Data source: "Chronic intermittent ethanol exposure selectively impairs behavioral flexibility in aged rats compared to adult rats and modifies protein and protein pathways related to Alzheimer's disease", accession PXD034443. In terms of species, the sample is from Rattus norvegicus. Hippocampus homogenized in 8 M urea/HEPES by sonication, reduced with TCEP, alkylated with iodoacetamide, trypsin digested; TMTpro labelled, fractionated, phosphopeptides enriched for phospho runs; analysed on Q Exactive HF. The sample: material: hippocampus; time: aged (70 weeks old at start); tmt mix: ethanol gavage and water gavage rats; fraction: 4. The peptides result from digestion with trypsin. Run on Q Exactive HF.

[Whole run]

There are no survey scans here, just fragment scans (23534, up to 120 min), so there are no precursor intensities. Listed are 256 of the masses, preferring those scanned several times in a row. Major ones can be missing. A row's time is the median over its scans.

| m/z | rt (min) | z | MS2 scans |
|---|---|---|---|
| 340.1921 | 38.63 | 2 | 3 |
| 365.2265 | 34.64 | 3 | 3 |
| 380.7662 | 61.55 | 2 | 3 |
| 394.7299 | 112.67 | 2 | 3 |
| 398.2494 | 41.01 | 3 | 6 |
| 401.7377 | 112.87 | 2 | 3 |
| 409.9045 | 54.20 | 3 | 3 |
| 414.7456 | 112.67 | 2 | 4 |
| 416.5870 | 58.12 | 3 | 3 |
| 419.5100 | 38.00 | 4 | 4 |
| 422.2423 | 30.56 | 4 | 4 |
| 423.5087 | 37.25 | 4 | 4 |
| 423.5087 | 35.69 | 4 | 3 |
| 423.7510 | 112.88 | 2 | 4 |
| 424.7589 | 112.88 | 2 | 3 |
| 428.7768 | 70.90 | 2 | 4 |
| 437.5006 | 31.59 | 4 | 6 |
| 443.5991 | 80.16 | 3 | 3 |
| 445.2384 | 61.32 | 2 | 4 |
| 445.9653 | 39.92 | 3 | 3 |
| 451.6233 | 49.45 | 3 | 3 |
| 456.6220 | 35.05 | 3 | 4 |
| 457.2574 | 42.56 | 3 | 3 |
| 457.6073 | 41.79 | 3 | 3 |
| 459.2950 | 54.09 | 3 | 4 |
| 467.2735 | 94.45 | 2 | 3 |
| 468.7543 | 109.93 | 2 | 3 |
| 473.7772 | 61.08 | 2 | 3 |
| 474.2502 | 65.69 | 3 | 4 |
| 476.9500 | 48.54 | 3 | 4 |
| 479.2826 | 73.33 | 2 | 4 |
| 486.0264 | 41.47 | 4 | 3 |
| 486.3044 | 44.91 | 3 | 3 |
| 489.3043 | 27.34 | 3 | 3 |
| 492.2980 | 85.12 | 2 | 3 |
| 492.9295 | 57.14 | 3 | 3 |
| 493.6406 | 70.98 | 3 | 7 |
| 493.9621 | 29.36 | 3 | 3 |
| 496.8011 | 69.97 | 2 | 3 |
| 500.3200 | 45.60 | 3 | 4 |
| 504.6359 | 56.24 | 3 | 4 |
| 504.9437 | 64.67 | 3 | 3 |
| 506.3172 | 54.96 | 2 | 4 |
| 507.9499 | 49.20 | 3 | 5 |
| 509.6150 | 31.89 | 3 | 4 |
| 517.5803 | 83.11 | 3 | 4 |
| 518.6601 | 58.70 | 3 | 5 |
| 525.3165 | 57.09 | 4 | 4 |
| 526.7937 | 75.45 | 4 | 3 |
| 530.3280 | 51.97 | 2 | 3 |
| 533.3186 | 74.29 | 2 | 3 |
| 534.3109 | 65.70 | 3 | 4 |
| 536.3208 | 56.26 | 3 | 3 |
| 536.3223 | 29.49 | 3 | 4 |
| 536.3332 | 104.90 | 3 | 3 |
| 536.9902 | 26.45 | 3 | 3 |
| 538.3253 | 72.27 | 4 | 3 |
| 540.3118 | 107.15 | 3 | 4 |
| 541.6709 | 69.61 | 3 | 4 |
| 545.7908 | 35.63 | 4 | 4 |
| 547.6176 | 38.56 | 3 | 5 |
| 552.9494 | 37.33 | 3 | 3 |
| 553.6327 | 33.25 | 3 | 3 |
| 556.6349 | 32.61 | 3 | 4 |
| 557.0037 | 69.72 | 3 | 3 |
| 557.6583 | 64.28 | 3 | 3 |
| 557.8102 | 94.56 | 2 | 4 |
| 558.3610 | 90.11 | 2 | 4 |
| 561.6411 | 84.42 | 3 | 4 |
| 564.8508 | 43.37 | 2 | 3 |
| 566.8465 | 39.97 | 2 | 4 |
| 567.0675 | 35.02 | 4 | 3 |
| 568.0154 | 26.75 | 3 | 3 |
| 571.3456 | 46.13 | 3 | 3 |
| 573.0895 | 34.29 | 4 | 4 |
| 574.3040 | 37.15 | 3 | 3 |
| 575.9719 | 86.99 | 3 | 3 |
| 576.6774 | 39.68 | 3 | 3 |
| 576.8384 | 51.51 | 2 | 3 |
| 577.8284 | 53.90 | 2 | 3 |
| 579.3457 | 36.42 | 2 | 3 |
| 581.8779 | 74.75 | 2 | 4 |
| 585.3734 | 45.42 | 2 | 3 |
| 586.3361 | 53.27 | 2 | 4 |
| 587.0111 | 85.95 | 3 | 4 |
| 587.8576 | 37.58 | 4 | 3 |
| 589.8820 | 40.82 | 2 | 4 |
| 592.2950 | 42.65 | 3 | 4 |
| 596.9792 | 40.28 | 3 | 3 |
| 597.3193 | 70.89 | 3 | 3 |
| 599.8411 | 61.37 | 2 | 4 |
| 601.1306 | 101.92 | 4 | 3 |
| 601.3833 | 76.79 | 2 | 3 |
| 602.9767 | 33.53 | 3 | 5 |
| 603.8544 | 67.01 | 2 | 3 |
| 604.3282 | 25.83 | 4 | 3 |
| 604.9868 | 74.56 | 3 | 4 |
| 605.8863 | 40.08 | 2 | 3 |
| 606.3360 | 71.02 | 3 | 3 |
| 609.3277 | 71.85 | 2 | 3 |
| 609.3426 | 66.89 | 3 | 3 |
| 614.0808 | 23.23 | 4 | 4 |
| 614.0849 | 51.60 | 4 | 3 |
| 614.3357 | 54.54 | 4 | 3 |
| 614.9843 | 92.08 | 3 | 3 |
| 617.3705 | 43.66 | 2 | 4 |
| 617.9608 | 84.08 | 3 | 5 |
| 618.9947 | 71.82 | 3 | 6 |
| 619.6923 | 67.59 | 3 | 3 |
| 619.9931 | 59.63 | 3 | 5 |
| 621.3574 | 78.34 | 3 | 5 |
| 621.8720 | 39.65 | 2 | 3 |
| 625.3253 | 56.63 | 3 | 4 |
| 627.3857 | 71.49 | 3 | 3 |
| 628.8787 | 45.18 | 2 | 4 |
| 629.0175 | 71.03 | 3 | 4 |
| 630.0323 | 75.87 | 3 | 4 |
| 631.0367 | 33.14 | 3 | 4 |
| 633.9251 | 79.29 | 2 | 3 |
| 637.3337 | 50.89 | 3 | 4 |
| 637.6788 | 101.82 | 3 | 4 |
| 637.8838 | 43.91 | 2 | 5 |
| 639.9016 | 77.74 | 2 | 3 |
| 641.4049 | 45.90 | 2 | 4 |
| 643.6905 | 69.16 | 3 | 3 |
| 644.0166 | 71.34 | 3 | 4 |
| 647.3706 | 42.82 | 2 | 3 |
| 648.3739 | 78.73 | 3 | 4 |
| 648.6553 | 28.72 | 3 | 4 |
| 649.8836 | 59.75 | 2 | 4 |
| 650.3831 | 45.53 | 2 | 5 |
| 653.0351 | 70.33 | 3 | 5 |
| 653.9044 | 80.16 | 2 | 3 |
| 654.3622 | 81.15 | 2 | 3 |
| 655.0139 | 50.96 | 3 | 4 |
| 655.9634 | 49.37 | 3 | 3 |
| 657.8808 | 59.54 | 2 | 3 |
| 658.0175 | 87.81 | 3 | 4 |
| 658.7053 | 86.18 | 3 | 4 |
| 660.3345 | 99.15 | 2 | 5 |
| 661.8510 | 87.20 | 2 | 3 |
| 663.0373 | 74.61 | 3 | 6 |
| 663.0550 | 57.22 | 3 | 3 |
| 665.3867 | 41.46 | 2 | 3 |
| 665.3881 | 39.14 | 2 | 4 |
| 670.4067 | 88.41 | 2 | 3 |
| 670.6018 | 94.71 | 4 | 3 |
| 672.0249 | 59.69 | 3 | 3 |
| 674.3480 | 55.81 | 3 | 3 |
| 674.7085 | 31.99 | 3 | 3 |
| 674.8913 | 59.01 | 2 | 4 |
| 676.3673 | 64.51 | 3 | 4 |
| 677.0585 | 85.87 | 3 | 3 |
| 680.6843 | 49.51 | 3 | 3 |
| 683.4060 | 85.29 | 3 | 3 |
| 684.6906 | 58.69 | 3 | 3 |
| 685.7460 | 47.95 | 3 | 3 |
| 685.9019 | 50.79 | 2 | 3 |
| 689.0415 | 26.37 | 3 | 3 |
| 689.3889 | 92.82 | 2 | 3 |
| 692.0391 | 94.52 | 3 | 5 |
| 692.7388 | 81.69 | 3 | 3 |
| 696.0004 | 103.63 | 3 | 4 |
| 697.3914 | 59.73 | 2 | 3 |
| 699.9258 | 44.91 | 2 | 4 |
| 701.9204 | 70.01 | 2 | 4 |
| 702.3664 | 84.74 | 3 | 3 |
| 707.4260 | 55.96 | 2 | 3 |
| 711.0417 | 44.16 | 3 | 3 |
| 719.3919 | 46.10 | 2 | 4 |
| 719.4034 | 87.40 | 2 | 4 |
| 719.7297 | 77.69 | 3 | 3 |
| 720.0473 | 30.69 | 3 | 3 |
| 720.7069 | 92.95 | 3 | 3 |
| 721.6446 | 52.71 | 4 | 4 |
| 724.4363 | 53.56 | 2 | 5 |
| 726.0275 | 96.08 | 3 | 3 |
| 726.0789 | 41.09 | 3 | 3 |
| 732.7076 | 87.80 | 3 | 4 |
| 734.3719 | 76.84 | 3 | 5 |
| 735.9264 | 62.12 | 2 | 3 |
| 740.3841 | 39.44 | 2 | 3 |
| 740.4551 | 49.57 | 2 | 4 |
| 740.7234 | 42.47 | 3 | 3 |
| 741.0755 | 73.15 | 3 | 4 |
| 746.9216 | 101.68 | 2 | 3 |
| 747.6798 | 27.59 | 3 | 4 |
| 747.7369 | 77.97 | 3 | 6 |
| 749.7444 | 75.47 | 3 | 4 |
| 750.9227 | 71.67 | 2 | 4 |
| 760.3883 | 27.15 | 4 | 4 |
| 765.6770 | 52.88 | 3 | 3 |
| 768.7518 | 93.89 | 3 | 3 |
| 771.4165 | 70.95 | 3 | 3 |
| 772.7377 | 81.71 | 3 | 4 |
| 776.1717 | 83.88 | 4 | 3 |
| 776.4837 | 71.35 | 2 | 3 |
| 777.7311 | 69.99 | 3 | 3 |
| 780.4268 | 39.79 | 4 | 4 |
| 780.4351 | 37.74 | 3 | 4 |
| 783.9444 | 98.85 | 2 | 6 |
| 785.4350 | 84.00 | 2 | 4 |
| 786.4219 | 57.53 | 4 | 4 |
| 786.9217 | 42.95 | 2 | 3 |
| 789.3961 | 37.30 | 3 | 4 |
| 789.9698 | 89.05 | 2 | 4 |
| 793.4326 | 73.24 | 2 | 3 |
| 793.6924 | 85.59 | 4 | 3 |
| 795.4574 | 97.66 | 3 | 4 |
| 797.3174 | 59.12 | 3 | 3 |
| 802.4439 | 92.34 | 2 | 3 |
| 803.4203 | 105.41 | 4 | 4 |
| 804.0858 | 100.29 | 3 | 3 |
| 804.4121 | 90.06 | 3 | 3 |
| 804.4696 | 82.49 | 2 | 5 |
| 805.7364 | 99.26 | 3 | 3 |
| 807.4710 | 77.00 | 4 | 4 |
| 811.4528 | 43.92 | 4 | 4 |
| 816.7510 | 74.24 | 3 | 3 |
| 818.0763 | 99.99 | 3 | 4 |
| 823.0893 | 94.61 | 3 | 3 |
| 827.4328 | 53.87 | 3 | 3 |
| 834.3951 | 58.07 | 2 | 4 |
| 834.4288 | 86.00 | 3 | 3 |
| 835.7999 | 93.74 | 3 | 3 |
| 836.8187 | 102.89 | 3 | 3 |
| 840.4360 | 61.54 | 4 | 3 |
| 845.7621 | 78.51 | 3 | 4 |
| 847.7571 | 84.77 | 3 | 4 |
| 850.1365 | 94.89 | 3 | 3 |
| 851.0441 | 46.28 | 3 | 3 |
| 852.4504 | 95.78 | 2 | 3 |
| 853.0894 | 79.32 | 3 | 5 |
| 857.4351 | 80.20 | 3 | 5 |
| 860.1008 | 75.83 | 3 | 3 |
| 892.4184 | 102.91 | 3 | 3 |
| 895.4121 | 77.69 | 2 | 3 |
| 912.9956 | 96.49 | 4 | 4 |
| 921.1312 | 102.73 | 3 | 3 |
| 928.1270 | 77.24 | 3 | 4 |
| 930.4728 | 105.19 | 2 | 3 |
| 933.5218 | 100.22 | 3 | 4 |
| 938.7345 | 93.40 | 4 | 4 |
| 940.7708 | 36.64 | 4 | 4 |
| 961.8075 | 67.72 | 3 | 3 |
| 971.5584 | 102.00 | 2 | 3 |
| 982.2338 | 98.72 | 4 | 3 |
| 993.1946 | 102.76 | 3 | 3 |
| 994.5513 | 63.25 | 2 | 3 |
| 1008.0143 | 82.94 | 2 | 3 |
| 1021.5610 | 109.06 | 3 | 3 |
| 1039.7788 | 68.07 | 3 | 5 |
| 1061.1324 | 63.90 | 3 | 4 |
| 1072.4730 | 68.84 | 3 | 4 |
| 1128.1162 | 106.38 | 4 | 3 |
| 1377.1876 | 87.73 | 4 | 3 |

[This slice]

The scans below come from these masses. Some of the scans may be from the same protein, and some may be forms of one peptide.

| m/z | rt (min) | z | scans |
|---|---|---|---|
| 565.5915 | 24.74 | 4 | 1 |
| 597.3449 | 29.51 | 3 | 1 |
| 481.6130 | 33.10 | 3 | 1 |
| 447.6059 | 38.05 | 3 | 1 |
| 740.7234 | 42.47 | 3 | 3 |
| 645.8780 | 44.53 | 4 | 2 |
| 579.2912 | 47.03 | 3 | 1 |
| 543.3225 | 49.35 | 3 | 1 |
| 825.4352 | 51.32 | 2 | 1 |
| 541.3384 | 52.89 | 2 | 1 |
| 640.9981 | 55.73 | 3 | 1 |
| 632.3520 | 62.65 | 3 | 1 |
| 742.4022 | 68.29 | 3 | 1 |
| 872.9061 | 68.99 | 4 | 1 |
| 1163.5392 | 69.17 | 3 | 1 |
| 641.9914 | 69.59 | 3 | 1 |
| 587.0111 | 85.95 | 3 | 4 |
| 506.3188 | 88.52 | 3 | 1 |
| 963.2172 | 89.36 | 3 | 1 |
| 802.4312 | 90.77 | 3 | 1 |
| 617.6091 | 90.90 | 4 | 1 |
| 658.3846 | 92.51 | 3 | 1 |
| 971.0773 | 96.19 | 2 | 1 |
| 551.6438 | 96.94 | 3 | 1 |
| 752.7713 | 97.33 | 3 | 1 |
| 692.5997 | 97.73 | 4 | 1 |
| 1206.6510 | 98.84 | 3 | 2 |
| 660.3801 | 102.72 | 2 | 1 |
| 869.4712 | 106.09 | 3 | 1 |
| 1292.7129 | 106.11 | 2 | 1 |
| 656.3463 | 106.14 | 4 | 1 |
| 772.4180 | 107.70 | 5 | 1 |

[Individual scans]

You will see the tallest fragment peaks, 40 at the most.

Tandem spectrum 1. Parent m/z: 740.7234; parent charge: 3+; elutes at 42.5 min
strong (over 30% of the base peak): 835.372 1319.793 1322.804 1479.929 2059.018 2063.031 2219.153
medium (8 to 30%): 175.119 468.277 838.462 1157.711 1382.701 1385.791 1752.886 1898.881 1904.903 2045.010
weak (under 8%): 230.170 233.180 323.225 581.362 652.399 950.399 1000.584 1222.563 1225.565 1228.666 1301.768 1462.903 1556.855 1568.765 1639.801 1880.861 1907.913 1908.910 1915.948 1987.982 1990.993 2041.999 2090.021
Peak annotations: y1 (175.119); y7 (835.372); y8 (950.399); y9 (1382.701); y11 (1568.765); y12 (1639.801); y13 (1752.886); b1 (468.277); b2 (581.362); b3 (652.399); b5 (838.462); b7 (1385.791); b9 (1556.855)
Proposed peptides:
  [TMTpro]-YLAADK[TMTpro]DGNVTC[Carbamidomethyl]ER (prob. 0.99)

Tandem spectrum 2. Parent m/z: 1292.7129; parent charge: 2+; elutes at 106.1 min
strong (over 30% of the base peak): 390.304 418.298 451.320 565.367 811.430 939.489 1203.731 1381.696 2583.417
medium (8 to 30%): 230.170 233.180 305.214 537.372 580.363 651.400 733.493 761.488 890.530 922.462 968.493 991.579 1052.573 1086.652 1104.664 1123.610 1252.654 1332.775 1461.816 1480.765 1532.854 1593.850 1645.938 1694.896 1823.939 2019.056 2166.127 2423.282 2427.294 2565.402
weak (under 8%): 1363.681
Peak annotations: y1 (451.320); y2 (580.363); y3 (651.400); y4 (811.430); y5 (939.489); y6 (1052.573); y7 (1123.610); y8 (1252.654); y9 (1381.696); y10 (1480.765); y11 (1593.850); y12 (1694.896); y13 (1823.939); b1 (418.298); b2 (565.367); b4 (761.488); b5 (890.530); b6 (991.579); b7 (1104.664); b8 (1203.731); b9 (1332.775); b10 (1461.816); b11 (1532.854); b12 (1645.938); y5-NH3 (922.462); y9-H2O (1363.681); b7-H2O (1086.652); a1 (390.304); a2 (537.372); a4 (733.493); cleaved tag (305.214)
Proposed peptides:
  [TMTpro]-IFPVETLVEEAIQC[Carbamidomethyl]AEK[TMTpro] (prob. 0.99)

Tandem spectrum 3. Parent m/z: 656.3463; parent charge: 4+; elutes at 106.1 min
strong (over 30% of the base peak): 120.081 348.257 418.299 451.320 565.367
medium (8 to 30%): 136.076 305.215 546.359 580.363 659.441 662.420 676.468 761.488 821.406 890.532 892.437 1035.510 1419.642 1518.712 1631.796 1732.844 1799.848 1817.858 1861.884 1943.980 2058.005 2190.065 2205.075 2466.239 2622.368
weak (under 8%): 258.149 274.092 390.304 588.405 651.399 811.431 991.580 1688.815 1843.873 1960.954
Compared with scan 2, this peptide measures about 37.94 Da heavier. The peaks in common include that scan's b2, b4, b5, b6, y1, y2, y3 and y4. Moved by the same mass: that scan's y9 to 1419.642, y10 to 1518.712, y11 to 1631.796, y12 to 1732.844, y13 to 1861.884.
Peak annotations: y1 (451.320); y2 (580.363); y3 (651.399); y4 (811.431); y9 (1419.642); y10 (1518.712); y11 (1631.796); y12 (1732.844); y13 (1861.884); y14 (1960.954); y15 (2058.005); y16 (2205.075); b1 (418.299); b2 (565.367); b3 (662.420); b4 (761.488); b5 (890.532); b6 (991.580); y13-H2O (1843.873); a1 (390.304); p (2622.368); immonium F (120.081); cleaved tag (305.215)
Proposed peptides:
  [TMTpro]-IFPVETLVEEAIQC[Carbamidomethyl]AEK[TMTpro] plus a calcium ion in place of two protons (+37.947 Da), site not determined (prob. 0.90)

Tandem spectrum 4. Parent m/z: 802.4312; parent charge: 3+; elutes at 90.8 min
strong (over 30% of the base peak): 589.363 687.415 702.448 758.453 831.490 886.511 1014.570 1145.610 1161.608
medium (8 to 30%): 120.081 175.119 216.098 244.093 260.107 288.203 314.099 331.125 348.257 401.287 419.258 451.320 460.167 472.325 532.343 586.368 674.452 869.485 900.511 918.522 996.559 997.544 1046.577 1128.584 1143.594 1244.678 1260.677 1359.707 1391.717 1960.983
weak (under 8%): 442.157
Peak annotations: y1 (175.119); y2 (288.203); y3 (401.287); y4 (472.325); y5 (586.368); y6 (687.415); y7 (758.453); y8 (886.511); y9 (1014.570); y10 (1145.610); y11 (1244.678); y12 (1359.707); b1 (419.258); b2 (532.343); b3 (589.363); b4 (702.448); b5 (831.490); b6 (918.522); b7 (1046.577); b8 (1161.608); b9 (1260.677); b10 (1391.717); y8-NH3 (869.485); y9-H2O (996.559); y9-NH3 (997.544); y10-NH3 (1128.584); b6-H2O (900.511); b8-H2O (1143.594); a4 (674.452); int SQ (216.098); int QD (244.093); int MQ (260.107); int SQD (331.125); int ESQD (460.167)
Proposed peptides:
  [TMTpro]-NLGIESQDVMQQATNAILR (prob. 0.99)

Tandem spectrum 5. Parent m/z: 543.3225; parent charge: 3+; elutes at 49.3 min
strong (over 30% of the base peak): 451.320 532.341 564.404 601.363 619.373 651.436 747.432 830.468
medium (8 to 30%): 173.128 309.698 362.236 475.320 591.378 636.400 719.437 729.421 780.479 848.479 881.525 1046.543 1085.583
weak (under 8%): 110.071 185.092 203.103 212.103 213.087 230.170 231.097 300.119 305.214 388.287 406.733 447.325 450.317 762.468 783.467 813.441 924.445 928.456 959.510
Peak annotations: y1 (451.320); y2 (564.404); y3 (651.436); y4 (780.479); y5 (881.525); b1 (362.236); b2 (475.320); b3 (532.341); b4 (619.373); b5 (747.432); b6 (848.479); y4-H2O (762.468); b4-H2O (601.363); b5-H2O (729.421); b6-H2O (830.468); b7-H2O (959.510); b8-H2O (1046.543); a2 (447.325); a4 (591.378); a5 (719.437); int TE-CO (203.103); int TE-H2O (213.087); int TE (231.097); cleaved tag (305.214)
Proposed peptides:
  [TMTpro]-GLGSQTESLK[TMTpro] (prob. 0.99)

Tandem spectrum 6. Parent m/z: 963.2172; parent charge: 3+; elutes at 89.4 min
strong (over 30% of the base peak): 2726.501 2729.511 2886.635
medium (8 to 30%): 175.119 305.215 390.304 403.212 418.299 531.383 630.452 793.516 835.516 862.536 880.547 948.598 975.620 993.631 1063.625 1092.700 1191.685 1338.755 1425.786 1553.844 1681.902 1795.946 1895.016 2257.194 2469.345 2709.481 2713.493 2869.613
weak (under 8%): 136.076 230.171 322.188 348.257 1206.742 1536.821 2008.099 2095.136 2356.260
Peak annotations: y1 (175.119); y3 (403.212); y4 (835.516); y5 (948.598); y6 (1063.625); y7 (1191.685); y8 (1338.755); y9 (1425.786); y10 (1553.844); y11 (1681.902); y12 (1795.946); y13 (1895.016); y14 (2008.099); y15 (2095.136); b1 (418.299); b2 (531.383); b3 (630.452); b4 (793.516); b5 (880.547); b6 (993.631); b7 (1092.700); b8 (1206.742); y10-NH3 (1536.821); b5-H2O (862.536); b6-H2O (975.620); a1 (390.304); immonium Y (136.076); cleaved tag (305.215)
Proposed peptides:
  [TMTpro]-ILVYSLVNQQSFQDIK[TMTpro]PMR (prob. 0.99)

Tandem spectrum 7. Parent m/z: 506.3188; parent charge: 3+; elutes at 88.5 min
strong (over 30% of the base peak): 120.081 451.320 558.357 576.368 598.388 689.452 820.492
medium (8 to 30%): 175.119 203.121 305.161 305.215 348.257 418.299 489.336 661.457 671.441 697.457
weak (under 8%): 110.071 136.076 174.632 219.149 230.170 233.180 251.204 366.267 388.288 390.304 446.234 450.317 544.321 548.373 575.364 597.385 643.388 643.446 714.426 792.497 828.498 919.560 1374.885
Peak annotations: y1 (451.320); y2 (598.388); y3 (697.457); y4 (828.498); b1 (418.299); b2 (489.336); b3 (576.368); b4 (689.452); b5 (820.492); b6 (919.560); b3-H2O (558.357); b4-H2O (671.441); a1 (390.304); a3 (548.373); a4 (661.457); a5 (792.497); immonium F (120.081); cleaved tag (305.215)
Proposed peptides:
  [TMTpro]-IASIMVFK[TMTpro] (prob. 0.99)

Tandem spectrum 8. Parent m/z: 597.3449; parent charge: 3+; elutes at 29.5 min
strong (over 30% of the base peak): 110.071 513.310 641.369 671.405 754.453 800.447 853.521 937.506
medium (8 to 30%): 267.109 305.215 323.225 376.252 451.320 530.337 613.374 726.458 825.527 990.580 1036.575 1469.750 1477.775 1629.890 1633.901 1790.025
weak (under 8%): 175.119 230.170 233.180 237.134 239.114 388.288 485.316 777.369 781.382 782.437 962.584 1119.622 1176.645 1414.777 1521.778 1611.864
Peak annotations: y1 (451.320); y3 (671.405); y4 (800.447); y5 (937.506); y6 (1036.575); y9 (1414.777); b1 (376.252); b2 (513.310); b3 (641.369); b4 (754.453); b5 (853.521); b6 (990.580); b7 (1119.622); b8 (1176.645); y4-H2O (782.437); a2 (485.316); a3 (613.374); a4 (726.458); a5 (825.527); a6 (962.584); p (1790.025); int VH (237.134); int HE-CO (239.114); int HE (267.109); immonium H (110.071); cleaved tag (305.215)
Proposed peptides:
  [TMTpro]-AHQLVHEGYK[TMTpro] (prob. 0.99)

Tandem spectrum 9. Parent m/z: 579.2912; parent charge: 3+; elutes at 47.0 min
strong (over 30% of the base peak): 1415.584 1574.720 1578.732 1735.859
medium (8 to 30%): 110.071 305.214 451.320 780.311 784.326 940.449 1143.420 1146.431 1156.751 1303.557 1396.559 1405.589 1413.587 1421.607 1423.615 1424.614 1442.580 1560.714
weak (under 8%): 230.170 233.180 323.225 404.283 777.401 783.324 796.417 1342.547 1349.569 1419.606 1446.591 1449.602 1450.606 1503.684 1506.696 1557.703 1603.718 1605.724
Peak annotations: no assignments
Proposed peptides: not identified

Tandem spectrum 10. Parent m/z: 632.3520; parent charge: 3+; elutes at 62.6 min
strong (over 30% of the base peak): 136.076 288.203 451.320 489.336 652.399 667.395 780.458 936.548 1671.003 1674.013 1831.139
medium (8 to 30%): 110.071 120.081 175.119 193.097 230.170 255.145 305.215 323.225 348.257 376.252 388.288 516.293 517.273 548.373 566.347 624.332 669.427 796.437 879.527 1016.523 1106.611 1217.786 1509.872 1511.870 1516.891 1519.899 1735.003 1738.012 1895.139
Peak annotations: y1 (451.320); y2 (566.347); y3 (667.395); y4 (796.437); y6 (1016.523); b1 (376.252); b2 (489.336); b3 (652.399); b4 (780.458); b5 (879.527); b6 (936.548); a1 (348.257); immonium Y (136.076); cleaved tag (305.215)
Proposed peptides:
  [TMTpro]-ALYQVGYETDK[TMTpro] (prob. 0.99)

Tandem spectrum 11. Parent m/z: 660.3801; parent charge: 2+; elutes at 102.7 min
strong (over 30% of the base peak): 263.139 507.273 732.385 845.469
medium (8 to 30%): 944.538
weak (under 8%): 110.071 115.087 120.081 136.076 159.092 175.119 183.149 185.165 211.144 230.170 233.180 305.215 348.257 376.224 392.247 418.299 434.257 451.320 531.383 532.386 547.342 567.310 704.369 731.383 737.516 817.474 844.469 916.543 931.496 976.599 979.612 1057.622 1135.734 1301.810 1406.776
Peak annotations: y2 (263.139); y3 (376.224); b1 (392.247); b2 (507.273); b5 (732.385); b6 (845.469); b7 (944.538); b8 (1057.622); a6 (817.474); a7 (916.543); int IP-CO (183.149); int IP (211.144); immonium F (120.081); cleaved tag (305.215)
Proposed peptides:
  [TMTpro]-SDPGALVIPF (prob. 0.99)

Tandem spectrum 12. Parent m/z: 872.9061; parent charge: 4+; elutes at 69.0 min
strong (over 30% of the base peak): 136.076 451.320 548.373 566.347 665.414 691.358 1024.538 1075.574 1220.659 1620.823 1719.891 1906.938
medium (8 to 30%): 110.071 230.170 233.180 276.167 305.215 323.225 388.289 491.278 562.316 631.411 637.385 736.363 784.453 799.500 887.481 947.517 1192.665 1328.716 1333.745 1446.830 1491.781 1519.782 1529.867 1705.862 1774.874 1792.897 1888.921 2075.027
Peak annotations: y2 (276.167); b4 (736.363); cleaved tag (305.215)
Proposed peptides:
  [TMTpro]-QGMDLSANQDEETDQETFQLEIDRDTR (prob. 0.60)

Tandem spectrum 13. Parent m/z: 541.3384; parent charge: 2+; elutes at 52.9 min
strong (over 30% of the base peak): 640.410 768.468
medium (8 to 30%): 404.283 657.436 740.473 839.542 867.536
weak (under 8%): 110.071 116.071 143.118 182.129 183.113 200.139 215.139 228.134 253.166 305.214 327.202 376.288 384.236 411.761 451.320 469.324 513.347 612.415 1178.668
Peak annotations: y1 (116.071); y2 (215.139); b1 (404.283); b3 (640.410); b4 (768.468); b5 (867.536); a1 (376.288); a2 (513.347); a3 (612.415); a4 (740.473); a5 (839.542); int VQ-CO (200.139); int VQ (228.134); int VQV (327.202); immonium H (110.071); cleaved tag (305.214)
Proposed peptides:
  [TMTpro]-VHVQVVP (prob. 0.95)

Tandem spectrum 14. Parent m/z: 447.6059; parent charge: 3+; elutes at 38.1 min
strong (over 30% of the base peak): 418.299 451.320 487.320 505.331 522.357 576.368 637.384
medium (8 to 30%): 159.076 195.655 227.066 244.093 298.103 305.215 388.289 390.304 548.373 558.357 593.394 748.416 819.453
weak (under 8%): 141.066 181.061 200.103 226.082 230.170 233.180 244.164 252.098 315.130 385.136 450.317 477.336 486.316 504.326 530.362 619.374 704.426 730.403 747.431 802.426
Peak annotations: y1 (451.320); y2 (522.357); y3 (637.384); b1 (418.299); b2 (505.331); b3 (576.368); b4 (704.426); b5 (819.453); y3-H2O (619.374); y4-H2O (747.431); y4-NH3 (748.416); b2-H2O (487.320); b3-H2O (558.357); b5-NH3 (802.426); a1 (390.304); a2 (477.336); a3 (548.373); int SA-H2O (141.066); int SA (159.076); int AQ (200.103); int QD (244.093); int AQD (315.130); cleaved tag (305.215)
Proposed peptides:
  [TMTpro]-ISAQDAK[TMTpro] (prob. 0.99)

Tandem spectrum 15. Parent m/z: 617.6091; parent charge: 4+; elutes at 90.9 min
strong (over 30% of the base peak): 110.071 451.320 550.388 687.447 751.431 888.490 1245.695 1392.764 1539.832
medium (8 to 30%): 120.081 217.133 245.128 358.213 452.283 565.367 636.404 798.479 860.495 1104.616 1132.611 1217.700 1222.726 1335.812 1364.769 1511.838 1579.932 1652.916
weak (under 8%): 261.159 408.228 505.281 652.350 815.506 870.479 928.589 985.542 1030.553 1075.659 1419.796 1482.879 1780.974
Peak annotations: y1 (451.320); y2 (550.388); y3 (687.447); y4 (815.506); y5 (928.589); y6 (1075.659); y7 (1222.726); y8 (1335.812); y9 (1482.879); y10 (1579.932); b1 (452.283); b2 (565.367); b3 (636.404); b4 (751.431); b5 (888.490); b6 (985.542); b7 (1132.611); b8 (1245.695); b9 (1392.764); b10 (1539.832); b11 (1652.916); b12 (1780.974); y4-NH3 (798.479); b5-H2O (870.479); a5 (860.495); a7 (1104.616); a8 (1217.700); a9 (1364.769); a10 (1511.838); int PF-CO (217.133); int PF (245.128); int FL (261.159); int PFL (358.213); int FLF (408.228); int PFLF (505.281); int PFLFF (652.350); immonium H (110.071); immonium F (120.081)
Proposed peptides:
  [TMTpro]-FLADHPFLFFIQHVK[TMTpro] (prob. 0.99)

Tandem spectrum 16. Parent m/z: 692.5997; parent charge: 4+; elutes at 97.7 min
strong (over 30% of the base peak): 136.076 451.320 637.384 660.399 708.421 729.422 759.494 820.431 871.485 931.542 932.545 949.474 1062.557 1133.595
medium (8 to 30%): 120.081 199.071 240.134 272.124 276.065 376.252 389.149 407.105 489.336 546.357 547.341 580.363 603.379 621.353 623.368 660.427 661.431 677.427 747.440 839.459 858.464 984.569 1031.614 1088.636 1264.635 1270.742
Peak annotations: y1 (451.320); y2 (580.363); y3 (637.384); y4 (708.421); y5 (871.485); y6 (984.569); b1 (376.252); b2 (489.336); b3 (546.357); b4 (603.379); b5 (660.399); b6 (820.431); b7 (949.474); b8 (1062.557); b9 (1133.595); b10 (1264.635); int C[Carbamidomethyl]D (276.065); int C[Carbamidomethyl]DI (389.149); int MC[Carbamidomethyl]D (407.105); immonium Y (136.076)
Proposed peptides:
  [TMTpro]-ALGGGC[Carbamidomethyl]ELAMMC[Carbamidomethyl]DIIYAGEK[TMTpro] (prob. 0.99)

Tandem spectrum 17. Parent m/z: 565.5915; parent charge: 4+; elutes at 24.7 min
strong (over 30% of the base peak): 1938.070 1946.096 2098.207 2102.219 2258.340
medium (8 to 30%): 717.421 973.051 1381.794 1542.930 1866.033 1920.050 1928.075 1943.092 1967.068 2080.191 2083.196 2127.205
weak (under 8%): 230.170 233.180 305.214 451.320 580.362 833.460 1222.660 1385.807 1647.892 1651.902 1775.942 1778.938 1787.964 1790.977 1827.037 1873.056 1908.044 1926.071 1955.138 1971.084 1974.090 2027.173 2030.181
Peak annotations: y1 (451.320); y2 (580.362); y3 (717.421); b5 (1542.930); cleaved tag (305.214)
Proposed peptides:
  [TMTpro]-EK[TMTpro]EK[TMTpro]DHEK[TMTpro] (prob. 0.90)

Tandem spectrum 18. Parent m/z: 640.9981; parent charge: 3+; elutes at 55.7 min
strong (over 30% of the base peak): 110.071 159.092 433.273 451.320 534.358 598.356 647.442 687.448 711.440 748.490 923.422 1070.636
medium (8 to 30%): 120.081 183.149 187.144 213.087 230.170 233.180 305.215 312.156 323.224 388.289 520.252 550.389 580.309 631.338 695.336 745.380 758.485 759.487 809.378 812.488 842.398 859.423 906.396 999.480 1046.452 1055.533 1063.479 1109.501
Peak annotations: y1 (451.320); y2 (598.356); y3 (711.440); y4 (812.488); b1 (433.273); b2 (580.309); b3 (695.336); b4 (809.378); b5 (923.422); b6 (1109.501); y2-CH4SO (534.358); y3-CH4SO (647.442); y4-CH4SO (748.490); b3-CH4SO (631.338); b4-CH4SO (745.380); b5-CH4SO (859.423); b5-NH3 (906.396); immonium W (159.092); cleaved tag (305.215)
Proposed peptides:
  [TMTpro]-QM[Oxidation]DNNWTLM[Oxidation]K[TMTpro] (prob. 0.99)

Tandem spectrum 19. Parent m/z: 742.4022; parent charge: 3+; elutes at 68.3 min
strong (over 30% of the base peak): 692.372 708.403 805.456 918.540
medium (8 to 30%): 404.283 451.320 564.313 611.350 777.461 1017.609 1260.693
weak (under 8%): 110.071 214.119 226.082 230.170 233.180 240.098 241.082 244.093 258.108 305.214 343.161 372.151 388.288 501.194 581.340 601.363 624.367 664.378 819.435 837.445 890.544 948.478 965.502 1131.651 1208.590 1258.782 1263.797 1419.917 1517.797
Peak annotations: y1 (451.320); y2 (611.350); y3 (708.403); y4 (837.445); y5 (965.502); y7 (1208.590); b1 (404.283); b2 (564.313); b3 (692.372); b4 (805.456); b5 (918.540); b6 (1017.609); b7 (1131.651); b8 (1260.693); b10 (1517.797); y4-H2O (819.435); y5-NH3 (948.478); a3 (664.378); a4 (777.461); a5 (890.544); int VN (214.119); int NE-H2O (226.082); int EQ-H2O (240.098); int NE (244.093); int EQ (258.108); int VNE (343.161); int NEQ (372.151); int NEQE (501.194); cleaved tag (305.214)
Proposed peptides:
  [TMTpro]-VC[Carbamidomethyl]QLLVNEQEPC[Carbamidomethyl]K[TMTpro] (prob. 0.99)

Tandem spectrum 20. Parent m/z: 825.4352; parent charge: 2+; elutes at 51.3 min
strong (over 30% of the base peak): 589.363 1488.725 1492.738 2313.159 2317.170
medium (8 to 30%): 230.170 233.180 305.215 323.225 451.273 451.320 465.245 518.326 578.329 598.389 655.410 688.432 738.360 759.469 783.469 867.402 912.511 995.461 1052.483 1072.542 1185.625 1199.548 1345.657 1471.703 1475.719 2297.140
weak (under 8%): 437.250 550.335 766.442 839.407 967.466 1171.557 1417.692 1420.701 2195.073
Peak annotations: y1 (451.320); y2 (598.389); y3 (655.410); y4 (783.469); y5 (912.511); y6 (1072.542); y7 (1185.625); b1 (465.245); b2 (578.329); b3 (738.360); b4 (867.402); b5 (995.461); b6 (1052.483); b7 (1199.548); y4-NH3 (766.442); a1 (437.250); a2 (550.335); a4 (839.407); a5 (967.466); a7 (1171.557); cleaved tag (305.215)
Proposed peptides:
  [TMTpro]-C[Carbamidomethyl]IC[Carbamidomethyl]EQGFK[TMTpro] (prob. 0.99)

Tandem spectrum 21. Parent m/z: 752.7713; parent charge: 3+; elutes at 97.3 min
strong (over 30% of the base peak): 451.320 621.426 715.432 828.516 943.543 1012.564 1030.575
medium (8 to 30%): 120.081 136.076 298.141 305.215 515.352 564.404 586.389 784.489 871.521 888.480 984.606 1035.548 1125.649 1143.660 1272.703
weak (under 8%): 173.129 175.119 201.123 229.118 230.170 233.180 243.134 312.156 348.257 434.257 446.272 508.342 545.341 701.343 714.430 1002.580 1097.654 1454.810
Peak annotations: y1 (451.320); y2 (564.404); y3 (621.426); y4 (784.489); y5 (871.521); y6 (984.606); b2 (515.352); b3 (586.389); b4 (715.432); b5 (828.516); b6 (943.543); b7 (1030.575); b8 (1143.660); b9 (1272.703); b7-H2O (1012.564); b8-H2O (1125.649); b11-H2O (1454.810); a7 (1002.580); int SI-CO (173.129); int SI (201.123); int ID (229.118); int EI (243.134); immonium Y (136.076); cleaved tag (305.215)
Proposed peptides:
  [TMTpro]-PLAEIDSIELSYGIK[TMTpro] (prob. 0.99)

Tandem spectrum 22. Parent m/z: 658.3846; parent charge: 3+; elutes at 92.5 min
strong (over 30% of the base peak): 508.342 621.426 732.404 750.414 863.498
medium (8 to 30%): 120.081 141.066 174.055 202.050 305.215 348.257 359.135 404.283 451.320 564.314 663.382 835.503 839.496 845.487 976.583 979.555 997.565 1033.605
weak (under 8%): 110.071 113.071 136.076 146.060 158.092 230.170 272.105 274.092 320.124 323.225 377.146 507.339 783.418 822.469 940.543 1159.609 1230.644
Peak annotations: y1 (451.320); y2 (508.342); y3 (621.426); y4 (839.496); y5 (940.543); y6 (997.565); b1 (404.283); b2 (564.314); b3 (663.382); b4 (750.414); b5 (863.498); b6 (976.583); b7 (1033.605); y4-NH3 (822.469); y6-H2O (979.555); b4-H2O (732.404); b5-H2O (845.487); a5 (835.503); int TW[Dioxidation] (320.124); int GTW[Dioxidation]-H2O (359.135); int GTW[Dioxidation] (377.146); cleaved tag (305.215)
Proposed peptides:
  [TMTpro]-VC[Carbamidomethyl]VSLLGTW[Dioxidation]IGK[TMTpro] (prob. 0.90)

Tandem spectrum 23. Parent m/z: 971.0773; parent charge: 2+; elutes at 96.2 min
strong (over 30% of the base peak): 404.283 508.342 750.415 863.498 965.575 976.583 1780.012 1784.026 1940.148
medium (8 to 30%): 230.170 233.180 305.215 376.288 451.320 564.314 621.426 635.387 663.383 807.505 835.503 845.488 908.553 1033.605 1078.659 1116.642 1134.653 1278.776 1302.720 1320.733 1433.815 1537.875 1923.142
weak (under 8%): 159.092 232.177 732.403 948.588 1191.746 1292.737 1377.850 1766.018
Relative to scan 22, the neutral mass is about 31.99 Da lighter. Shared peaks include scan 22's b3, b4, b5, b6, b7, y1, y2 and y3. Shifted by that mass: that scan's y4 to 807.505, y5 to 908.553, y6 to 965.575.
Peak annotations: y1 (451.320); y2 (508.342); y3 (621.426); y4 (807.505); y5 (908.553); y6 (965.575); y7 (1078.659); y8 (1191.746); y9 (1278.776); y10 (1377.850); y11 (1537.875); b1 (404.283); b2 (564.314); b3 (663.383); b4 (750.415); b5 (863.498); b6 (976.583); b7 (1033.605); b8 (1134.653); b9 (1320.733); b10 (1433.815); b4-H2O (732.403); b5-H2O (845.488); b8-H2O (1116.642); b9-H2O (1302.720); a1 (376.288); a3 (635.387); a5 (835.503); a6 (948.588); a9 (1292.737); immonium W (159.092); cleaved tag (305.215)
Proposed peptides:
  [TMTpro]-VC[Carbamidomethyl]VSLLGTWIGK[TMTpro] (prob. 0.99)

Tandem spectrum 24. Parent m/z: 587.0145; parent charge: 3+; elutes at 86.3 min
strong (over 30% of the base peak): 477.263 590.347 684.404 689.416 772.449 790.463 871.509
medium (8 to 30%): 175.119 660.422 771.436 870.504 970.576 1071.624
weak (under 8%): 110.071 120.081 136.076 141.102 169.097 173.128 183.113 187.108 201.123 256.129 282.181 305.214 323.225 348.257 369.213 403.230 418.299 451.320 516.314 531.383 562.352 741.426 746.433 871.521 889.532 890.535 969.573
Peak annotations: y1 (175.119); y3 (403.230); y4 (516.314); y6 (684.404); y7 (771.436); y8 (870.504); y9 (969.573); b2 (477.263); b3 (590.347); b4 (689.416); b5 (790.463); b6 (889.532); b5-H2O (772.449); b6-H2O (871.521); a3 (562.352); int PA-CO (141.102); int PA (169.097); int VT-CO (173.128); int VT-H2O (183.113); int VS (187.108); int VT (201.123); int SPA (256.129); int PAL (282.181); int SPAL (369.213); cleaved tag (305.214)
Proposed peptides:
  [TMTpro]-GDIVTVVSPALLDR (prob. 0.99)

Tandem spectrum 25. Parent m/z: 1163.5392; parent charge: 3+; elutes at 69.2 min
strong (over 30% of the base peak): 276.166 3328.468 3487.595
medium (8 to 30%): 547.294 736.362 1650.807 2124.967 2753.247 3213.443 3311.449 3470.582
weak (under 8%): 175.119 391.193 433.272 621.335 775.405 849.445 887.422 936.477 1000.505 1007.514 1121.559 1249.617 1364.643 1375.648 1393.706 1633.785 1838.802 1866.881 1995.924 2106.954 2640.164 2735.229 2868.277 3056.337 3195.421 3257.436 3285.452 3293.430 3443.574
Peak annotations: y1 (175.119); y2 (276.166); y3 (391.193); y4 (547.294); y6 (775.405); y11 (1393.706); y13 (1650.807); y15 (1866.881); y16 (1995.924); y17 (2124.967); y22 (2640.164); y23 (2753.247); y24 (2868.277); y26 (3056.337); b1 (433.272); b3 (621.335); b4 (736.362); b5 (849.445); b6 (936.477); b7 (1007.514); b8 (1121.559); b9 (1249.617); b10 (1364.643); b14 (1838.802); b25 (3213.443); y7-NH3 (887.422); y8-NH3 (1000.505); y13-NH3 (1633.785); y17-H2O (2106.954); y23-H2O (2735.229); b25-H2O (3195.421)
Proposed peptides:
  [TMTpro]-QGMDLSANQDEETDQETFQLEIDRDTR (prob. 0.99)

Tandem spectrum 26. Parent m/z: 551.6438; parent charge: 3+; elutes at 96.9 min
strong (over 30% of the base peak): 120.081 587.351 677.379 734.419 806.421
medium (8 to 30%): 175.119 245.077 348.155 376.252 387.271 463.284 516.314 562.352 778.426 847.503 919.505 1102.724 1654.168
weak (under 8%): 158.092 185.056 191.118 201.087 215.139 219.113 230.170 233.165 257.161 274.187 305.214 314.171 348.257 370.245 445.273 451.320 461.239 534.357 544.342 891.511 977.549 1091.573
Peak annotations: y1 (175.119); y2 (274.187); y3 (387.271); y4 (516.314); y5 (587.351); y6 (734.419); y7 (847.503); y9 (1091.573); b1 (376.252); b2 (463.284); b3 (562.352); b4 (677.379); b5 (806.421); b6 (919.505); y1-NH3 (158.092); y2-NH3 (257.161); y3-NH3 (370.245); b2-H2O (445.273); b3-H2O (544.342); a1 (348.257); a3 (534.357); a5 (778.426); a6 (891.511); int FA-CO (191.118); int AE (201.087); int FA (219.113); int DE (245.077); int AEI (314.171); int FAE (348.155); int ELFA (461.239); immonium F (120.081); cleaved tag (305.214)
Proposed peptides:
  [TMTpro]-ASVDELFAEIVR (prob. 0.99)

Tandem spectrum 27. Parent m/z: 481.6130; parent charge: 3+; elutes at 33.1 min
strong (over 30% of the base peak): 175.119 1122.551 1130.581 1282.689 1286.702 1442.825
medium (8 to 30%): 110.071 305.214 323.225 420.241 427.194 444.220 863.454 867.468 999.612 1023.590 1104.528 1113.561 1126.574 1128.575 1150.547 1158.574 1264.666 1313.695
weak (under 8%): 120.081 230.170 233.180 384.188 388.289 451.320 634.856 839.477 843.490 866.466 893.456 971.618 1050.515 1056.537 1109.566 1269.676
Peak annotations: y1 (175.119); y4 (444.220); y6 (1023.590); b1 (420.241); b3 (999.612); b6^2+ (634.856); y4-NH3 (427.194); a3 (971.618); p (1442.825); immonium F (120.081); cleaved tag (305.214)
Proposed peptides:
  [TMTpro]-DFK[TMTpro]PGDR (prob. 0.85)

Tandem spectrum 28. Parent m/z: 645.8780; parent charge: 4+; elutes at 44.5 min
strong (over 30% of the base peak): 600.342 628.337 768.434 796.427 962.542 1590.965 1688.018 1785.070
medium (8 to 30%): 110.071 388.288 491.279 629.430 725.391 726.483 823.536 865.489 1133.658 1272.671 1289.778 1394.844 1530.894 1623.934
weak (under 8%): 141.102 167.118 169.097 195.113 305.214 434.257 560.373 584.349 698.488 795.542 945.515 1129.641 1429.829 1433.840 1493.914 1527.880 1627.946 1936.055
Peak annotations: y5 (584.349); y7 (768.434); y8 (865.489); y9 (962.542); y10 (1394.844); y11 (1493.914); y12 (1590.965); y13 (1688.018); y14 (1785.070); b1 (434.257); b2 (491.279); b3 (628.337); b4 (725.391); b5 (796.427); y9-NH3 (945.515); a3 (600.342); int PA-CO (141.102); int PP-CO (167.118); int PA (169.097); int PP (195.113); int PVK[TMTpro] (629.430); int PPVK[TMTpro] (726.483); int PPPVK[TMTpro] (823.536); immonium H (110.071); cleaved tag (305.214)
Proposed peptides:
  [TMTpro]-EGHPAPPPVK[TMTpro]PPPSPVNVR (prob. 0.99)

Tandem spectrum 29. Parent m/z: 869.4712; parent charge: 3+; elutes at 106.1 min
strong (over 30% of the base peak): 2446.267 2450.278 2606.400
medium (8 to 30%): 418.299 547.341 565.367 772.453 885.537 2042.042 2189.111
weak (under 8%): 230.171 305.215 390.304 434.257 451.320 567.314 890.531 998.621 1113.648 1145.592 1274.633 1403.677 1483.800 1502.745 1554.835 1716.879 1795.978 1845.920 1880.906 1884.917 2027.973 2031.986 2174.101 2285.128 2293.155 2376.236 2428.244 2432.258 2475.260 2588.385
Compared with scan 2, the neutral mass is about 21.98 Da heavier. The peaks in common include scan 2's b1, b2, b5 and y1. Moved by the same mass: scan 2's b10 to 1483.800, b11 to 1554.835, y8 to 1274.633, y9 to 1403.677, y10 to 1502.745.
Peak annotations: y1 (451.320); y8 (1274.633); y9 (1403.677); y10 (1502.745); y12 (1716.879); y13 (1845.920); y15 (2042.042); y16 (2189.111); b1 (418.299); b2 (565.367); b5 (890.531); b10 (1483.800); b11 (1554.835); b13 (1795.978); a1 (390.304); p (2606.400); cleaved tag (305.215)
Proposed peptides:
  [TMTpro]-IFPVETLVEEAIQC[Carbamidomethyl]AEK[TMTpro], carrying a sodium ion in place of a proton (+21.982 Da) at an undetermined site (prob. 0.90)

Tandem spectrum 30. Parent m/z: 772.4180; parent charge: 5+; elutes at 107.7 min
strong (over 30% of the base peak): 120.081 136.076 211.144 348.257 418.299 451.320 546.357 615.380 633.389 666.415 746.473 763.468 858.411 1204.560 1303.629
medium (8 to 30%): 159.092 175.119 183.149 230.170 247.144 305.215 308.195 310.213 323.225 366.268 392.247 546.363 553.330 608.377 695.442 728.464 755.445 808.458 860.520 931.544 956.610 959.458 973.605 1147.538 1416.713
Peak annotations: y1 (175.119); y7 (858.411); y8 (959.458); y10 (1147.538); y11 (1204.560); y12 (1303.629); y13 (1416.713); b1 (418.299); b2 (546.357); b3 (633.389); b4 (746.473); b6 (956.610); b3-H2O (615.380); b4-H2O (728.464); int IP-CO (183.149); int IP (211.144); int PLV (310.213); int PLVIGQ (608.377); immonium F (120.081); immonium Y (136.076); cleaved tag (305.215)
Proposed peptides:
  [TMTpro]-IQSIPLVIGQFLEAVDQNTAIVGSTTGSNYYVR (prob. 0.90)

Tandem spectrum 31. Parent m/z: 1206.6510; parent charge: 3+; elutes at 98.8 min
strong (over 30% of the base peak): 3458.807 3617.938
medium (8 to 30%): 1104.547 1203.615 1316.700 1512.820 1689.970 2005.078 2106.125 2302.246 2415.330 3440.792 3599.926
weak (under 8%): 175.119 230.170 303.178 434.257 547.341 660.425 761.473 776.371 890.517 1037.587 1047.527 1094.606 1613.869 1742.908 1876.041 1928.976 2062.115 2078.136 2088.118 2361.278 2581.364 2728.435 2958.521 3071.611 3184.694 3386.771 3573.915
Peak annotations: y1 (175.119); y2 (303.178); y6 (776.371); y9 (1047.527); y10 (1104.547); y11 (1203.615); y12 (1316.700); y14 (1512.820); y15 (1613.869); y16 (1742.908); y18 (1928.976); y19 (2361.278); y21 (2581.364); y22 (2728.435); y24 (2958.521); y25 (3071.611); y26 (3184.694); b1 (434.257); b2 (547.341); b3 (660.425); b4 (761.473); b5 (890.517); b6 (1037.587); b7 (1094.606); b9 (1689.970); b11 (1876.041); b12 (2005.078); b13 (2106.125); b15 (2302.246); b16 (2415.330); b13-H2O (2088.118); a13 (2078.136); p (3617.938)
Proposed peptides:
  [TMTpro]-ELLTEFGYK[TMTpro]GEETPVIVGSALC[Carbamidomethyl]ALEQR (prob. 0.99)

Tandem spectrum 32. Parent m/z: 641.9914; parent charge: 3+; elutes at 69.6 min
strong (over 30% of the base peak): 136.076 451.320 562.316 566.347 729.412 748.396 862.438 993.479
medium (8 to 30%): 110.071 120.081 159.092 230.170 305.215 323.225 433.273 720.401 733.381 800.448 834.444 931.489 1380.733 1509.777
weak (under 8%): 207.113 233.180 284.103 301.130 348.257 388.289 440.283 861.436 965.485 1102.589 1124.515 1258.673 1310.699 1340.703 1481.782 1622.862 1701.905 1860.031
Peak annotations: y1 (451.320); y2 (566.347); y3 (729.412); y4 (800.448); y5 (931.489); b1 (433.273); b2 (562.316); b3 (748.396); b4 (862.438); b5 (993.479); b6 (1124.515); a3 (720.401); a4 (834.444); a5 (965.485); int WN (301.130); immonium Y (136.076); immonium W (159.092); cleaved tag (305.215)
Proposed peptides:
  [TMTpro]-QEWNMMAYDK[TMTpro] (prob. 0.99)

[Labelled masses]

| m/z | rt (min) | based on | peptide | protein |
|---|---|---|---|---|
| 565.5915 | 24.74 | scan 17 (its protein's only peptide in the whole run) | [TMTpro]-EK[TMTpro]EK[TMTpro]DHEK[TMTpro] | Srek1 (rests on one peptide) |
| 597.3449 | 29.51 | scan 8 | [TMTpro]-AHQLVHEGYK[TMTpro] | Ppp6c |
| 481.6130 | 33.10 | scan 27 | [TMTpro]-DFK[TMTpro]PGDR | Ube2o |
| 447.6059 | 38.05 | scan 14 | [TMTpro]-ISAQDAK[TMTpro] | Echs1 |
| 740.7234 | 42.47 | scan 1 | [TMTpro]-YLAADK[TMTpro]DGNVTC[Carbamidomethyl]ER | Fscn1 |
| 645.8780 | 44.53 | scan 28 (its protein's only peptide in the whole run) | [TMTpro]-EGHPAPPPVK[TMTpro]PPPSPVNVR | Wipf2 (rests on one peptide) |
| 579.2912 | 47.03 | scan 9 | unknown | - |
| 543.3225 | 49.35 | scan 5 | [TMTpro]-GLGSQTESLK[TMTpro] | Dip2c |
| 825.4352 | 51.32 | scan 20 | [TMTpro]-C[Carbamidomethyl]IC[Carbamidomethyl]EQGFK[TMTpro] | Tnc |
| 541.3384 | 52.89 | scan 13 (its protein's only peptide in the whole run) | [TMTpro]-VHVQVVP | Suox (rests on one peptide) |
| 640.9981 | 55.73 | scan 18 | [TMTpro]-QM[Oxidation]DNNWTLM[Oxidation]K[TMTpro] | Xpnpep1 |
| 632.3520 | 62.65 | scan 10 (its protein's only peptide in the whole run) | [TMTpro]-ALYQVGYETDK[TMTpro] | Pcyox1l (rests on one peptide) |
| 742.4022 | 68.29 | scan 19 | [TMTpro]-VC[Carbamidomethyl]QLLVNEQEPC[Carbamidomethyl]K[TMTpro] | Usp47 |
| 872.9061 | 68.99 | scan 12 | [TMTpro]-QGMDLSANQDEETDQETFQLEIDRDTR (uncertain) | Fscn1, if the peptide is right |
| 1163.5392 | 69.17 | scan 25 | [TMTpro]-QGMDLSANQDEETDQETFQLEIDRDTR | Fscn1 |
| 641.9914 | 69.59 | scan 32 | [TMTpro]-QEWNMMAYDK[TMTpro] | Wasf3 |
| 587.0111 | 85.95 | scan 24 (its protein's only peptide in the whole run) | [TMTpro]-GDIVTVVSPALLDR | Cdh13 (rests on one peptide) |
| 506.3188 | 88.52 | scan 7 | [TMTpro]-IASIMVFK[TMTpro] | Ppp6c |
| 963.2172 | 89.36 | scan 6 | [TMTpro]-ILVYSLVNQQSFQDIK[TMTpro]PMR | Rap2b |
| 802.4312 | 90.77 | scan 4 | [TMTpro]-NLGIESQDVMQQATNAILR | Ddx46 |
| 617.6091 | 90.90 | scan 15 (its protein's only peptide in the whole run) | [TMTpro]-FLADHPFLFFIQHVK[TMTpro] | Serpinb6a (rests on one peptide) |
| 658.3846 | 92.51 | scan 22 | [TMTpro]-VC[Carbamidomethyl]VSLLGTW[Dioxidation]IGK[TMTpro] | Ube2o |
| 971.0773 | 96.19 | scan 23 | [TMTpro]-VC[Carbamidomethyl]VSLLGTWIGK[TMTpro] | Ube2o |
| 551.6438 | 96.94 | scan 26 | [TMTpro]-ASVDELFAEIVR | Rap2b |
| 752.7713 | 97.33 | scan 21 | [TMTpro]-PLAEIDSIELSYGIK[TMTpro] | Tnc |
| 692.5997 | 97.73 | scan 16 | [TMTpro]-ALGGGC[Carbamidomethyl]ELAMMC[Carbamidomethyl]DIIYAGEK[TMTpro] | Echs1 |
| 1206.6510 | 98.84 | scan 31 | [TMTpro]-ELLTEFGYK[TMTpro]GEETPVIVGSALC[Carbamidomethyl]ALEQR | Tufm |
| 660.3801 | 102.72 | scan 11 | [TMTpro]-SDPGALVIPF | Ola1 |
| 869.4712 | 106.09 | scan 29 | [TMTpro]-IFPVETLVEEAIQC[Carbamidomethyl]AEK[TMTpro] plus a sodium ion in place of a proton (+21.982 Da), site not determined | Echs1 |
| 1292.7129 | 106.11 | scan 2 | [TMTpro]-IFPVETLVEEAIQC[Carbamidomethyl]AEK[TMTpro] | Echs1 |
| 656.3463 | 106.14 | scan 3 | [TMTpro]-IFPVETLVEEAIQC[Carbamidomethyl]AEK[TMTpro] with a calcium ion in place of two protons (+37.947 Da) (unlocalised) | Echs1 |
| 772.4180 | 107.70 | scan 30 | [TMTpro]-IQSIPLVIGQFLEAVDQNTAIVGSTTGSNYYVR | Psmc4 |

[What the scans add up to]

- Scans 1 and 25: 2 peptides of Fascin (Fscn1, P85845). These scans cover residues 69-82 and 277-303 of its 493 residues. Scan 12 may belong here too.
- Scans 2, 3, 14, 16 and 29: 3 peptides of Enoyl-CoA hydratase, mitochondrial (Echs1, P14604). These scans cover residues 138-157, 198-204 and 212-228 of its 290 residues.
- Scans 6 and 26: 2 peptides of Ras-related protein Rap-2b (Rap2b, P61227). These scans cover residues 79-97 and 151-162 of its 183 residues.
- Scans 7 and 8: 2 peptides of Serine/threonine-protein phosphatase 6 catalytic subunit (Ppp6c, Q64620). These scans cover residues 236-245 and 268-275 of its 305 residues.
- Scans 20 and 21: 2 peptides of Tenascin (Tnc, A0A8I6ARC1). These scans cover residues 454-461 and 826-840 of its 2202 residues.
- Scans 22, 23 and 27: 2 peptides of (E3-independent) E2 ubiquitin-conjugating enzyme (Ube2o, A0A8I6A0W6). These scans cover residues 535-541 and 1039-1050 of its 1291 residues.